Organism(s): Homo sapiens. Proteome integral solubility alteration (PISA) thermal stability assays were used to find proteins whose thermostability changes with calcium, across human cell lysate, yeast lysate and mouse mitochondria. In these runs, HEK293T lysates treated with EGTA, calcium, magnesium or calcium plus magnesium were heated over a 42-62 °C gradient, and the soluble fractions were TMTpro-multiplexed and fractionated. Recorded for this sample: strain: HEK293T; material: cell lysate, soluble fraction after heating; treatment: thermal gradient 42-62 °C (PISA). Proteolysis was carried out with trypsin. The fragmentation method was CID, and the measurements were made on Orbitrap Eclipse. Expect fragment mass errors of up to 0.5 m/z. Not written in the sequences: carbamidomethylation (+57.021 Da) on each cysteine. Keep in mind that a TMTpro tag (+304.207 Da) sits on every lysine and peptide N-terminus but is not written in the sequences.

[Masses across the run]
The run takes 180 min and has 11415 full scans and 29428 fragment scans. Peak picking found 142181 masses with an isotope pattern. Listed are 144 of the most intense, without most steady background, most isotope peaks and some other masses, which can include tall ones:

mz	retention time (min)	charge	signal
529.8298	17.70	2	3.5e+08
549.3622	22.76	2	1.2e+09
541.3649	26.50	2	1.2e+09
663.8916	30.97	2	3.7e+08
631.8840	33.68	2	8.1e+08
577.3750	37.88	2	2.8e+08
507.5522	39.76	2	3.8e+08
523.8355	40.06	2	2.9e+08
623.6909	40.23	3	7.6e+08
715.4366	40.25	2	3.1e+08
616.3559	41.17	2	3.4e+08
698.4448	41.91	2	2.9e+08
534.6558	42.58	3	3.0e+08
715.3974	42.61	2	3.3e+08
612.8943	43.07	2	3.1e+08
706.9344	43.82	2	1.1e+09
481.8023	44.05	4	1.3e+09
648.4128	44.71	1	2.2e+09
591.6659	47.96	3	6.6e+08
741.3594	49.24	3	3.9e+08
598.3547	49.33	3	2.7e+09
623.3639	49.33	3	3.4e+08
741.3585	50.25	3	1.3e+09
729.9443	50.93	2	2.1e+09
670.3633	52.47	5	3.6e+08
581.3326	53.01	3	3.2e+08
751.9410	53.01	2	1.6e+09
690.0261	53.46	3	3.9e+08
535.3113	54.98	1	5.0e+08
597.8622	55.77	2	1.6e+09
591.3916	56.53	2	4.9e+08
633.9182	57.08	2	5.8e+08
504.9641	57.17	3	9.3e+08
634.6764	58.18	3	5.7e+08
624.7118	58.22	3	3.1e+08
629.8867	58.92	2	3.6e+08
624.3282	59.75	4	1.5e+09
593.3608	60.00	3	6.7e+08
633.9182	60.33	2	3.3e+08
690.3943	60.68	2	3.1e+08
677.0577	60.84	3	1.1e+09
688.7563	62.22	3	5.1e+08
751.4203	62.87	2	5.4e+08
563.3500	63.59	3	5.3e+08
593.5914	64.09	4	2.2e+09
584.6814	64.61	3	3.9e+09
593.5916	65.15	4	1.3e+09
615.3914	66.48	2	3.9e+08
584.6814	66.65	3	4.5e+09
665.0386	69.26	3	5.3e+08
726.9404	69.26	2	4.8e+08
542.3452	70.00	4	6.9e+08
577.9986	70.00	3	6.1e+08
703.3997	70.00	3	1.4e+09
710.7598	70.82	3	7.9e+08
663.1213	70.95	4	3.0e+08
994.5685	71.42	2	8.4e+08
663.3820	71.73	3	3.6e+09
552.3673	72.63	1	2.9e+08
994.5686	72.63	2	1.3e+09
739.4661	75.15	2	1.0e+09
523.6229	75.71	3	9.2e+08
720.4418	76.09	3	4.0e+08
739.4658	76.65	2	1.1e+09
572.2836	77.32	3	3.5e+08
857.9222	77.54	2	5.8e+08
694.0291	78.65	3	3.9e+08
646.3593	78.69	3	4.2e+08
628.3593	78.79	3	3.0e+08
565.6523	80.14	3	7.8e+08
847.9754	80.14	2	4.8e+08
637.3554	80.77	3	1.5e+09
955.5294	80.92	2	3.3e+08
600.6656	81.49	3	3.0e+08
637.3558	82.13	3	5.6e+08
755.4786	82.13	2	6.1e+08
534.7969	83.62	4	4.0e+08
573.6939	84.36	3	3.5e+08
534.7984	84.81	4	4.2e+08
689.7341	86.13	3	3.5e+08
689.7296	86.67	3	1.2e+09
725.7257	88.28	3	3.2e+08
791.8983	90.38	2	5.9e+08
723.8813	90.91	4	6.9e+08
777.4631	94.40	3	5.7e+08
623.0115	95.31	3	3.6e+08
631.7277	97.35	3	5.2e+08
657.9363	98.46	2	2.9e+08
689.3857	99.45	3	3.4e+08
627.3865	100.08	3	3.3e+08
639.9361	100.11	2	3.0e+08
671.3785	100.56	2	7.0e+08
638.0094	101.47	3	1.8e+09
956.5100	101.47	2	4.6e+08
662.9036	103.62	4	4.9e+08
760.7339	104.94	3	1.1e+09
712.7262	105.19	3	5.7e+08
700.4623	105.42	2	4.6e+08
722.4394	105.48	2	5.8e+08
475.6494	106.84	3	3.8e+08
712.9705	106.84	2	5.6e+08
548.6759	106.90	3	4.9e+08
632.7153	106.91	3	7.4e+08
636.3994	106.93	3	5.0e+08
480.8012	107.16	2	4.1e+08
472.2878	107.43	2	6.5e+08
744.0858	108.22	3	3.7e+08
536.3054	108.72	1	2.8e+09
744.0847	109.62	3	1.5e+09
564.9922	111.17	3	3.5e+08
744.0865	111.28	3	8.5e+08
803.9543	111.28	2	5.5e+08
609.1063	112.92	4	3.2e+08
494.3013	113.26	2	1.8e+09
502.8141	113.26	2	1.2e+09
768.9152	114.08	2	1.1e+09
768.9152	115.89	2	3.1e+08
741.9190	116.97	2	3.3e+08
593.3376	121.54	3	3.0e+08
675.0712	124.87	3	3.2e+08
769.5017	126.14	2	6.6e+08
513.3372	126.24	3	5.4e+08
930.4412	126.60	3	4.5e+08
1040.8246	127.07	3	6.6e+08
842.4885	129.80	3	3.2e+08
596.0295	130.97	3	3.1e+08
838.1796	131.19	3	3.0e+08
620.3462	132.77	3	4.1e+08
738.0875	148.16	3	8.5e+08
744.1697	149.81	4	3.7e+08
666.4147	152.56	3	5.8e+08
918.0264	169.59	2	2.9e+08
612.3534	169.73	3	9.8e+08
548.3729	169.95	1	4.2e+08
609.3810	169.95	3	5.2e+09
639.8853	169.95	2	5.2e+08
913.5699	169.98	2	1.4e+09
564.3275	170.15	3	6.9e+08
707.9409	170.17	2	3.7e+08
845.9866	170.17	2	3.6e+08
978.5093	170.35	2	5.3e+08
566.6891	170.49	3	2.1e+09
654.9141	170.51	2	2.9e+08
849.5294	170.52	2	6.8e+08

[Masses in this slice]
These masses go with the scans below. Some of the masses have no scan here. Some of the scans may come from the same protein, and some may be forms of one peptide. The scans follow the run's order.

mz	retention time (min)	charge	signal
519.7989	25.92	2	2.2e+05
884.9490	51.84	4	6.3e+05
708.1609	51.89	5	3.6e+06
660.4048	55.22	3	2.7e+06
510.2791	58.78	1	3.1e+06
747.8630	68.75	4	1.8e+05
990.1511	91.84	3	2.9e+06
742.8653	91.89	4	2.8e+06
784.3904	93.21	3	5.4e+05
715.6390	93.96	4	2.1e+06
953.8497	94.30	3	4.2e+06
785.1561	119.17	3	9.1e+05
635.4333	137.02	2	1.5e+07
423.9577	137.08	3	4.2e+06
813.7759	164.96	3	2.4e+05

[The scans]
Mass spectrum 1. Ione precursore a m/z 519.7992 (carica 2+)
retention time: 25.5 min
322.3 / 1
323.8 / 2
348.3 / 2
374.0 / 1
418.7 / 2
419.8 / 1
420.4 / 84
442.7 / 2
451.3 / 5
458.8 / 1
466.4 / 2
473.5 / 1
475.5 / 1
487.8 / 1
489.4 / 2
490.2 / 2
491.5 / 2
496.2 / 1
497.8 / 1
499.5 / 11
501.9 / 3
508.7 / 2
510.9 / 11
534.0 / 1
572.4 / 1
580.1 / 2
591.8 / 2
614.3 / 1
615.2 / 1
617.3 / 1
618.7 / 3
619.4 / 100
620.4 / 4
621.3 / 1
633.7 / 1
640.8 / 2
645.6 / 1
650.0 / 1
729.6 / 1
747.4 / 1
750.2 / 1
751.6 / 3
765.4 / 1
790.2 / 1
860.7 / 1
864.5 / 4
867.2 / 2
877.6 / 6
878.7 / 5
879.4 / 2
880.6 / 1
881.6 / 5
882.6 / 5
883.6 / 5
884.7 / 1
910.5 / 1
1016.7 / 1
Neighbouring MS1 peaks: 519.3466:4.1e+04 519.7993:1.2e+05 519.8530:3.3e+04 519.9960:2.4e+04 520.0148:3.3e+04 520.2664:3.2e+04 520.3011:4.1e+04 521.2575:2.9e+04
Potential peptides: none found

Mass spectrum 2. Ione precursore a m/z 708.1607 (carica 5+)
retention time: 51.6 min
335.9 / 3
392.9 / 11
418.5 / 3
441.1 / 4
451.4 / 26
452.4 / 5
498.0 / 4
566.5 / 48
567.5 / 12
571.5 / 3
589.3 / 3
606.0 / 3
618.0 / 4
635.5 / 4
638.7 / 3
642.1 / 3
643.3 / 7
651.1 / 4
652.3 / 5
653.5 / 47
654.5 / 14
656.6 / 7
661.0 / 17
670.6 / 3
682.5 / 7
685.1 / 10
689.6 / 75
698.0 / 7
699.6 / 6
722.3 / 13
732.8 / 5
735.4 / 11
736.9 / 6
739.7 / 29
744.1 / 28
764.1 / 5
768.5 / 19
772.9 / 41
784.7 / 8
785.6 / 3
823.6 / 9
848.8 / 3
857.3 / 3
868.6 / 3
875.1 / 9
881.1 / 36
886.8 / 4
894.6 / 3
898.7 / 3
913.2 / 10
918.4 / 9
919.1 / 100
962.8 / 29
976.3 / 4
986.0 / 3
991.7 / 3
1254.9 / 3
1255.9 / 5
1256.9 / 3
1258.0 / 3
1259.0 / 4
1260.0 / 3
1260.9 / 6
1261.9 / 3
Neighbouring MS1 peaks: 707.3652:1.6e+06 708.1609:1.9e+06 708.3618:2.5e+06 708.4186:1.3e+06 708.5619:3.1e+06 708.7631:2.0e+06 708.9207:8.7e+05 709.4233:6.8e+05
Potential peptides:
1) LHDNPLTDENKEHEADTANMSDK (99%)
Source protein: N-alpha-acetyltransferase 15, NatA auxiliary subunit (NAA15, Q9BXJ9)
Matched peaks:
* 335.9 = b3 2+
* 392.9 = b4 2+ or y4 2+
* 418.5 = b1
* 451.4 = y1
* 452.4 = y1 iso1
* 498.0 = b6 2+
* 566.5 = y2
* 567.5 = y2 iso1
* 606.0 = b8 2+
* 635.5 = y3-H2O
* 653.5 = y3
* 654.5 = y3 iso1
* 689.6 = y13-H2O 3+
* 784.7 = y4 or b4
* 898.7 = y5

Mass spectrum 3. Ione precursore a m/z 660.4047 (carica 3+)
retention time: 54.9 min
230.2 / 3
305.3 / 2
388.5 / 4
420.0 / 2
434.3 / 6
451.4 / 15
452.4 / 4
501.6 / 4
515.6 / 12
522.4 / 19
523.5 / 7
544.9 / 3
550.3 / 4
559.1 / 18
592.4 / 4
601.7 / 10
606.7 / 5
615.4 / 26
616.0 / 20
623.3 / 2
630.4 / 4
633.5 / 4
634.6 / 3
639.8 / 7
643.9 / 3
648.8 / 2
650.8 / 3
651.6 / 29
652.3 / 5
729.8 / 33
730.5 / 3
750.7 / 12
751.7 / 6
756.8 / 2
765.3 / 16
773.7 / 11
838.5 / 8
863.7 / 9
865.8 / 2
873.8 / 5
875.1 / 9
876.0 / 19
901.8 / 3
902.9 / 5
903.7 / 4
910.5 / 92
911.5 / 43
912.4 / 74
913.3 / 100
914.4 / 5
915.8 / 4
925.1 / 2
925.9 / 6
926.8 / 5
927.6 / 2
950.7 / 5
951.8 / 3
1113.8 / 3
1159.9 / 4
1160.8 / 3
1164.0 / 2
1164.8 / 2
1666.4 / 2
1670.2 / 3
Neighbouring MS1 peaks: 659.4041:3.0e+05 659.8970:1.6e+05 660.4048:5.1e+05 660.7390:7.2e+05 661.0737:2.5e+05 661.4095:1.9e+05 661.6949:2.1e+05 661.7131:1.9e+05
Potential peptides:
1) EKYSLVEAK (99%)
Source protein: Desmoplakin (DSP, P15924)
Matched peaks:
* 451.4 = y1
* 452.4 = y1 iso1
* 515.6 = b3 2+
* 522.4 = y2
* 523.5 = y2 iso1
* 559.1 = b4 2+
* 615.4 = b5 2+
* 633.5 = y3-H2O
* 651.6 = y3
* 729.8 = b7 2+
* 750.7 = y4
* 751.7 = y4 iso1
* 765.3 = b8 2+
* 773.7 = y8 2+
* 863.7 = y5
* 950.7 = y6
* 951.8 = y6 iso1
* 1113.8 = y7

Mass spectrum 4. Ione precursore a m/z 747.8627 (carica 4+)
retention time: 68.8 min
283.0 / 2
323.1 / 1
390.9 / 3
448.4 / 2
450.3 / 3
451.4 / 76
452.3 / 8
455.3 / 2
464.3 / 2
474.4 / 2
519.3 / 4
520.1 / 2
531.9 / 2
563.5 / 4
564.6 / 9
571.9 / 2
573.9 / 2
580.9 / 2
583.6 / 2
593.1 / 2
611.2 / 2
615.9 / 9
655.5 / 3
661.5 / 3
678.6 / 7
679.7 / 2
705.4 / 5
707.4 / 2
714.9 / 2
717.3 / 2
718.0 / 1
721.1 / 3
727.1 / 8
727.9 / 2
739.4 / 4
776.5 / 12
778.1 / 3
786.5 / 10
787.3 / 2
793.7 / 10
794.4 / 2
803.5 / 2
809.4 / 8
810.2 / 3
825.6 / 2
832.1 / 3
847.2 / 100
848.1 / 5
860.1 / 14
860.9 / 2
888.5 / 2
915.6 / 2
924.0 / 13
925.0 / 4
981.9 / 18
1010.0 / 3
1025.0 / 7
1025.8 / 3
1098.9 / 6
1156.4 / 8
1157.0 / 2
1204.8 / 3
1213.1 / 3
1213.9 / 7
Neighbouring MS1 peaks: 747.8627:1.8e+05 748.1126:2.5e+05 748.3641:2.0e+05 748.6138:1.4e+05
Potential peptides:
1) ERW(+3.99)EQGQADYM(+15.99)GADSFDNIK (85%)
Source protein: Glycogenin-1 (GYG1, P46976)
Matched peaks:
* 283.0 = y2 2+
* 390.9 = b3 2+
* 451.4 = y1
* 452.3 = y1 iso1
* 564.6 = y2
* 678.6 = y3
* 679.7 = y3 iso1
* 776.5 = y4-NH3
* 786.5 = b10 2+
* 793.7 = y4
* 860.1 = b11 2+
* 888.5 = b12 2+
* 924.0 = b13 2+
* 981.9 = b14 2+
* 1156.4 = b17 2+
* 1213.1 = b18 2+
* 1213.9 = y8

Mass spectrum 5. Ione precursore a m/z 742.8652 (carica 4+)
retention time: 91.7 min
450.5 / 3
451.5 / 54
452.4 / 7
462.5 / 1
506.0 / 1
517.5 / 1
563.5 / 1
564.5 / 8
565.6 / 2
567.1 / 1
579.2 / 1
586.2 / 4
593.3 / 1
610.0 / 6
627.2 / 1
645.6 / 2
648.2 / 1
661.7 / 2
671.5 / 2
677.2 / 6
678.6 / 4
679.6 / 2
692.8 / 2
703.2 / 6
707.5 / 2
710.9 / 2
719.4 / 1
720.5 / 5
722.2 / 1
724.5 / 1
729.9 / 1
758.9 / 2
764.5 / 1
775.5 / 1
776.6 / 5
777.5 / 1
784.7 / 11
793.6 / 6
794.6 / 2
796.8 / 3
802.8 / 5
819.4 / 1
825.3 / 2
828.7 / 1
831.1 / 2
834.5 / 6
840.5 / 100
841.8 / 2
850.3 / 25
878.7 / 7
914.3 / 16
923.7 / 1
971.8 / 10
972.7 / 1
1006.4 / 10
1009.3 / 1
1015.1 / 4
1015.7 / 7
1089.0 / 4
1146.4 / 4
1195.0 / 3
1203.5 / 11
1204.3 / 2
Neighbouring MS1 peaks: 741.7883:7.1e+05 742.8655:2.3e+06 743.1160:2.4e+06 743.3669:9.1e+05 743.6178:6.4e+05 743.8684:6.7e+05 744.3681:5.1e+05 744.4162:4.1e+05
Relative to scan 4, this peptide measures about 19.99 Da lighter. Recurring here: that scan's y1, y2, y3 and y4. Shifted by that mass, divided by the ion's charge: that scan's b11 2+ to 850.3, b12 2+ to 878.7, b13 2+ to 914.3, b14 2+ to 971.8, b18 2+ to 1203.5.
Potential peptides:
1) ERWEQGQADYMGADSFDNIK (99%)
Source protein: Glycogenin-1 (GYG1, P46976)
Matched peaks:
* 451.5 = y1
* 452.4 = y1 iso1
* 564.5 = y2
* 565.6 = y2 iso1
* 610.0 = b7 2+
* 678.6 = y3
* 679.6 = y3 iso1
* 784.7 = b10 2+
* 793.6 = y4
* 794.6 = y4 iso1
* 840.5 = y12 2+
* 850.3 = b11 2+
* 878.7 = b12 2+
* 914.3 = b13 2+
* 971.8 = b14 2+
* 1006.4 = b15-H2O 2+ or b15-NH3 2+
* 1015.1 = b15 2+
* 1015.7 = b5-H2O
* 1203.5 = b18 2+

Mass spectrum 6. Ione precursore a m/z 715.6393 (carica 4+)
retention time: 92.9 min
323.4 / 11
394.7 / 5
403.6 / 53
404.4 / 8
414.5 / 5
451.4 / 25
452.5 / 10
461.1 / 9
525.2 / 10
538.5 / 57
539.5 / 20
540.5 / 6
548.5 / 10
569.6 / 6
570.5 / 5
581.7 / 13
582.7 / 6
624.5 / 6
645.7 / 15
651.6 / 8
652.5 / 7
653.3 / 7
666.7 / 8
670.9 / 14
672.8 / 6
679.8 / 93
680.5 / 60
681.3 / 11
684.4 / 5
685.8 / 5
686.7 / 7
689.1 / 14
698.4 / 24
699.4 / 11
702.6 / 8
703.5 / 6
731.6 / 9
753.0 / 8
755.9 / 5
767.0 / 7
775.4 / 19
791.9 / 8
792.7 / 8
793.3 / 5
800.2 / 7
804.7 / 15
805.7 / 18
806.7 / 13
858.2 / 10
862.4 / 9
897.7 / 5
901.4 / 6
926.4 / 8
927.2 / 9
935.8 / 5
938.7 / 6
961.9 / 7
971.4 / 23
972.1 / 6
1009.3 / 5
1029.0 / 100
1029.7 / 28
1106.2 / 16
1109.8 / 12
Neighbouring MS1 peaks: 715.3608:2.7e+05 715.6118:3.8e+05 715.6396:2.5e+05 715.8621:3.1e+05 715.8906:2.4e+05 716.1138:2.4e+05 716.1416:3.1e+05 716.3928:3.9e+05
Potential peptides:
1) RESELELPVPGAGGDGADPGLSK (99%)
Source protein: Isoform 6 of RNA binding protein fox-1 homolog 2 (RBFOX2, O43251-6)
Matched peaks:
* 403.6 = y5 2+ or b4 2+
* 451.4 = y1
* 452.5 = y1 iso1
* 525.2 = b6 2+ or y8 2+
* 538.5 = y2
* 539.5 = y2 iso1
* 581.7 = b7 2+
* 651.6 = y3
* 679.8 = b9 2+
* 805.7 = y5
* 971.4 = y18 2+

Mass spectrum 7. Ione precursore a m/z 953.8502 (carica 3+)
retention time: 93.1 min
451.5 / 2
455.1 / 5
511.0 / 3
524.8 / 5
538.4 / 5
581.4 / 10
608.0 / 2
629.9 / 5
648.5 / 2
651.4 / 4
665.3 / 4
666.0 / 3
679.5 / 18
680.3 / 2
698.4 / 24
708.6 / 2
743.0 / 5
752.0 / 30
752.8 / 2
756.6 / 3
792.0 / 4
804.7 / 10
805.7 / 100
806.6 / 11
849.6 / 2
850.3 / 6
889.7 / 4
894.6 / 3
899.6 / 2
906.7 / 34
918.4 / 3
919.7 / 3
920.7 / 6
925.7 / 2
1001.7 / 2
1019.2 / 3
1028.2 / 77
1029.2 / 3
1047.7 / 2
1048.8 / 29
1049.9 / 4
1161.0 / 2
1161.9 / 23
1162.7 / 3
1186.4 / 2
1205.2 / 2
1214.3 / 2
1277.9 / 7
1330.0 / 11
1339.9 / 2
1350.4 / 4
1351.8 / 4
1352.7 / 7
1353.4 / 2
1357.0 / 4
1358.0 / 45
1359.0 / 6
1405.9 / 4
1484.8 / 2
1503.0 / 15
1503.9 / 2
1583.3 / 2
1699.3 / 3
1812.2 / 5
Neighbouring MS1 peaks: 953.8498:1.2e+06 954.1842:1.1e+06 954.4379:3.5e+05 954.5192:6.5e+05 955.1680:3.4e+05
The same neutral mass as scan 6, at another charge and at about the same time. Shared peaks include that scan's b7 2+, b9 2+, y1 and y5.
Potential peptides:
1) RESELELPVPGAGGDGADPGLSK (99%)
Source protein: Isoform 6 of RNA binding protein fox-1 homolog 2 (RBFOX2, O43251-6)
Matched peaks:
* 451.5 = y1
* 581.4 = b7 2+
* 679.5 = b9 2+
* 752.0 = y14 2+
* 756.6 = b11 2+
* 805.7 = y5
* 850.3 = y16 2+
* 906.7 = y17 2+ or b15 2+
* 919.7 = b5
* 920.7 = y6
* 1048.8 = y8 or b6
* 1161.9 = b7
* 1162.7 = b7 iso1
* 1277.9 = y11
* 1330.0 = a9
* 1358.0 = b9
* 1359.0 = b9 iso1
* 1405.9 = y13
* 1503.0 = y14
* 1503.9 = y14 iso1

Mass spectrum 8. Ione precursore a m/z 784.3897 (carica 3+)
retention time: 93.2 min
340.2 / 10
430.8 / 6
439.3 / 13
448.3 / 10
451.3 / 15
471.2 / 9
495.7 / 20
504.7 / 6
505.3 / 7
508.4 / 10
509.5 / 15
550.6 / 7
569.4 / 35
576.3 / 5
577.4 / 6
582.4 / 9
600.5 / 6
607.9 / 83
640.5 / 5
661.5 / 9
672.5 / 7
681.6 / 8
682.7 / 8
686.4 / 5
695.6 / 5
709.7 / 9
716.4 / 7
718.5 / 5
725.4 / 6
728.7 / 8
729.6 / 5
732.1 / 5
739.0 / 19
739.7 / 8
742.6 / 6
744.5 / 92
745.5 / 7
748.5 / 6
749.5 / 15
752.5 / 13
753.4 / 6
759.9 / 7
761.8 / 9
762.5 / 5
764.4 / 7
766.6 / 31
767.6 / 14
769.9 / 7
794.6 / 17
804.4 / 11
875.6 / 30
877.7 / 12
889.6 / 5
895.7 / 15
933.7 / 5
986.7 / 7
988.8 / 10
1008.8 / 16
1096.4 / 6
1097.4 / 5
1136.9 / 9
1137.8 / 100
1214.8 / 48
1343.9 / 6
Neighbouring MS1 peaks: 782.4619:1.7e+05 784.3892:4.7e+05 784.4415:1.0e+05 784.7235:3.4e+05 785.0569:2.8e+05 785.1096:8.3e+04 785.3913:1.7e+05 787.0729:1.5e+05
Potential peptides:
1) DM(+15.99)NLTLEPEIMPAATDNR (99%)
Source protein: Aminoacylase-1 (ACY1, Q03154)
Matched peaks:
* 607.9 = y11 2+
* 672.5 = y12 2+
* 681.6 = b3
* 739.0 = b10 2+
* 744.5 = y7
* 745.5 = y7 iso1
* 766.6 = a4
* 794.6 = b4
* 875.6 = y8
* 877.7 = b5-H2O
* 895.7 = b5
* 988.8 = y9
* 1008.8 = b6
* 1137.8 = b7
* 1214.8 = y11
* 1343.9 = y12

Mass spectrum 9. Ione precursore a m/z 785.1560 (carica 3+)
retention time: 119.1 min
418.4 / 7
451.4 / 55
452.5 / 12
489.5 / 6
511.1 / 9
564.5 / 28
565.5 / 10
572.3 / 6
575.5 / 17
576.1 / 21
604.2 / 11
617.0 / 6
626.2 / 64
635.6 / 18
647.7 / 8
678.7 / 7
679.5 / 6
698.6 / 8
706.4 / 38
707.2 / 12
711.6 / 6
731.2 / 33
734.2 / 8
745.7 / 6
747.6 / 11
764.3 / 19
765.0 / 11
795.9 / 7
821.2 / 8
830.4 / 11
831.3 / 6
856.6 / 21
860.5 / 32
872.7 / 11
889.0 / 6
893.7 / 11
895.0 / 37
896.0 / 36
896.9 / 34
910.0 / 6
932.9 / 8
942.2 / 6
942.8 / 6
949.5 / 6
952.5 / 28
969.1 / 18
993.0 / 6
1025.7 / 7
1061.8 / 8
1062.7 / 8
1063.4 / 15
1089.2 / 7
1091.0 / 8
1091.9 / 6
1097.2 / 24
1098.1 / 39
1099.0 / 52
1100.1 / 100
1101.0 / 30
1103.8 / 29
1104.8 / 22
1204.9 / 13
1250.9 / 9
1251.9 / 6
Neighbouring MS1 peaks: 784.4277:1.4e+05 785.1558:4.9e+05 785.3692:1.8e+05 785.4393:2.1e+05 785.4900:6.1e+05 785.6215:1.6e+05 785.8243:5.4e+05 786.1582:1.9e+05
Potential peptides:
1) LAKVETPLEEAIK (99%)
Source protein: N-alpha-acetyltransferase 15, NatA auxiliary subunit (NAA15, Q9BXJ9)
Matched peaks:
* 418.4 = b1
* 451.4 = y1
* 452.5 = y1 iso1
* 489.5 = b2
* 511.1 = b4 2+
* 564.5 = y2
* 565.5 = y2 iso1
* 575.5 = b5 2+
* 626.2 = b6 2+
* 635.6 = y3
* 731.2 = b8 2+
* 747.6 = y4-NH3
* 795.9 = b9 2+
* 860.5 = b10 2+
* 893.7 = y5
* 952.5 = b12 2+
* 969.1 = y12 2+
* 1103.8 = y7
* 1104.8 = y7 iso1
* 1204.9 = y8
* 1250.9 = b6
* 1251.9 = b6 iso1

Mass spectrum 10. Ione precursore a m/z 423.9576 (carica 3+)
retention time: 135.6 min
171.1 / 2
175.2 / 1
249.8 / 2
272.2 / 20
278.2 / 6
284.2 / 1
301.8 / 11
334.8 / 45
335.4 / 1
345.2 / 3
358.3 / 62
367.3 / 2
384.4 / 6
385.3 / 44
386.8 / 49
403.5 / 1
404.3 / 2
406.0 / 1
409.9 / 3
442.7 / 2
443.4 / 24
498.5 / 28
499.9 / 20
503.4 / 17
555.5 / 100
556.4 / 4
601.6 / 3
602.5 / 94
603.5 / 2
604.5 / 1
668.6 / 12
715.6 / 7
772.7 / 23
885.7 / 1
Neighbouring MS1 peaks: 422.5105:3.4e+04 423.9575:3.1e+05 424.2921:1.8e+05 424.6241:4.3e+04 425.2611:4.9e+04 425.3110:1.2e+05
Potential peptides:
1) VVVLGLLPR (99%)
Source protein: Platelet-activating factor acetylhydrolase IB subunit alpha1 (PAFAH1B3, Q15102)
Matched peaks:
* 175.2 = y1
* 272.2 = y2
* 278.2 = y5 2+
* 301.8 = b3 2+
* 334.8 = y6 2+
* 358.3 = b4 2+
* 367.3 = y3-H2O
* 384.4 = y7 2+
* 385.3 = y3
* 386.8 = b5 2+
* 404.3 = b1
* 443.4 = b6 2+
* 498.5 = y4
* 499.9 = b7 2+
* 503.4 = b2
* 555.5 = y5
* 556.4 = y5 iso1
* 602.5 = b3
* 603.5 = b3 iso1
* 668.6 = y6
* 715.6 = b4
* 772.7 = b5
* 885.7 = b6

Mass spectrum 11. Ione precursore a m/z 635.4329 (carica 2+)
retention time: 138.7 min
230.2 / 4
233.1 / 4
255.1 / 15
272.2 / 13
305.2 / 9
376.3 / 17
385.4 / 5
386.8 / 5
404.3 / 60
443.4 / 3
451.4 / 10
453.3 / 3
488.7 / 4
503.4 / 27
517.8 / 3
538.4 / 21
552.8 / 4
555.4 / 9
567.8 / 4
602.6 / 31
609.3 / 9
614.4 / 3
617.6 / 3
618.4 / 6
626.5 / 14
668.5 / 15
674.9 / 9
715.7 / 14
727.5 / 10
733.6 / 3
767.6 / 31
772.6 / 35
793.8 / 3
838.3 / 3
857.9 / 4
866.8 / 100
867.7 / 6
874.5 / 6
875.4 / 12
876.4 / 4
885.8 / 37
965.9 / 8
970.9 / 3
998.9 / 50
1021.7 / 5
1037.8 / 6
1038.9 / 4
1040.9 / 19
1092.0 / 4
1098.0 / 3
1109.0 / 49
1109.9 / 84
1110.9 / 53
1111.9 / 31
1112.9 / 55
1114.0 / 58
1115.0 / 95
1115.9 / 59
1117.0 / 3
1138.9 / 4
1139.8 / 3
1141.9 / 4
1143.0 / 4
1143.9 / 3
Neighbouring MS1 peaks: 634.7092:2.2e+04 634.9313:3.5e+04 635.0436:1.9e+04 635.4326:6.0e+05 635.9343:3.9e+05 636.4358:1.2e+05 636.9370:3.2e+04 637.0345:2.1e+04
Same neutral mass as scan 10, in a different charge state, but 3 min later. Shared peaks include scan 10's b3, b4, b5, b6, y2, y3, y5 and y6.
Potential peptides:
1) VVVLGLLPR (99%)
Source protein: Platelet-activating factor acetylhydrolase IB subunit alpha1 (PAFAH1B3, Q15102)
Matched peaks:
* 272.2 = y2
* 376.3 = a1
* 385.4 = y3
* 404.3 = b1
* 503.4 = b2
* 538.4 = y5-NH3
* 555.4 = y5
* 602.6 = b3
* 626.5 = precursor-H2O 2+
* 668.5 = y6
* 715.7 = b4
* 767.6 = y7
* 772.6 = b5
* 866.8 = y8
* 885.8 = b6
* 998.9 = b7

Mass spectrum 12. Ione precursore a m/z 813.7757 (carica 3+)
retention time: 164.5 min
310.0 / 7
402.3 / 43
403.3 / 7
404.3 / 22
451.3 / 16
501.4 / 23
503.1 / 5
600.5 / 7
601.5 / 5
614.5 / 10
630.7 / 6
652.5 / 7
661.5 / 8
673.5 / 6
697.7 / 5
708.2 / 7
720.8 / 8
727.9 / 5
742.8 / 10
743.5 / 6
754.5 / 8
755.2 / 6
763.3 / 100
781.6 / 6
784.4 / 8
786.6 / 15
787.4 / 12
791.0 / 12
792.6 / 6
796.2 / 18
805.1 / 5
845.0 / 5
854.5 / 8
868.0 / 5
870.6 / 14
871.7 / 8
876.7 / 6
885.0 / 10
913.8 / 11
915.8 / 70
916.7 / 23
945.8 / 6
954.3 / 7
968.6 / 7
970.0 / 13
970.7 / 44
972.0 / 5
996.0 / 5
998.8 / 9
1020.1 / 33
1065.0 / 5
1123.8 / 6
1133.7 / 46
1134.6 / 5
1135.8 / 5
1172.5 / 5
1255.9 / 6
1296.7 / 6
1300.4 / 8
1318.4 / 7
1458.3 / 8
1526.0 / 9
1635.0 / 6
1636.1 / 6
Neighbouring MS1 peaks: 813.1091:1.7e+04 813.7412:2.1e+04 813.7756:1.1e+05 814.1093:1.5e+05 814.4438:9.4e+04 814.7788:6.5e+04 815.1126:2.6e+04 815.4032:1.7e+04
Potential peptides:
1) VPVWEPQDWQQQLVNIR (99%)
Source protein: Endonuclease III-like protein 1 (NTHL1, P78549)
Matched peaks:
* 402.3 = y3
* 403.3 = y3 iso1
* 404.3 = b1
* 501.4 = y4
* 600.5 = b3
* 614.5 = y5
* 763.3 = y12 2+
* 786.6 = b4
* 870.6 = y7
* 871.7 = y7 iso1
* 913.8 = b12 2+
* 915.8 = b5
* 916.7 = b5 iso1
* 970.0 = y15 2+ or b13 2+
* 998.8 = y8

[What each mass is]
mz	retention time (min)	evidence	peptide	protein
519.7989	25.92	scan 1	not assigned	-
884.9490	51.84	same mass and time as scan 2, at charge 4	LHDNPLTDENKEHEADTANMSDK	NAA15
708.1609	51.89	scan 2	LHDNPLTDENKEHEADTANMSDK	NAA15
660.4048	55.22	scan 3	EKYSLVEAK	DSP
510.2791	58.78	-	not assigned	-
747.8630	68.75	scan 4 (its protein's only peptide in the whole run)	ERW(+3.99)EQGQADYM(+15.99)GADSFDNIK	GYG1 (rests on one peptide)
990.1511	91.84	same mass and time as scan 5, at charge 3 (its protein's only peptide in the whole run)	ERWEQGQADYMGADSFDNIK	GYG1 (rests on one peptide)
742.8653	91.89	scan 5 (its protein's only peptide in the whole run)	ERWEQGQADYMGADSFDNIK	GYG1 (rests on one peptide)
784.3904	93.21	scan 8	DM(+15.99)NLTLEPEIMPAATDNR	ACY1
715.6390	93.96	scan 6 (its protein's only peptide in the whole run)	RESELELPVPGAGGDGADPGLSK	RBFOX2 (rests on one peptide)
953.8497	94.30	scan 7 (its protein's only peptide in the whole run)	RESELELPVPGAGGDGADPGLSK	RBFOX2 (rests on one peptide)
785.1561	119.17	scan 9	LAKVETPLEEAIK	NAA15
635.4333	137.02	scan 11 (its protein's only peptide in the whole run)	VVVLGLLPR	PAFAH1B3 (rests on one peptide)
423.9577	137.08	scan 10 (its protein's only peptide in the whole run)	VVVLGLLPR	PAFAH1B3 (rests on one peptide)
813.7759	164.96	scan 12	VPVWEPQDWQQQLVNIR	NTHL1

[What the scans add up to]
- Scans 2 and 9: 2 peptides of N-alpha-acetyltransferase 15, NatA auxiliary subunit (NAA15, Q9BXJ9). These scans cover residues 568-590 and 647-659 of its 866 residues.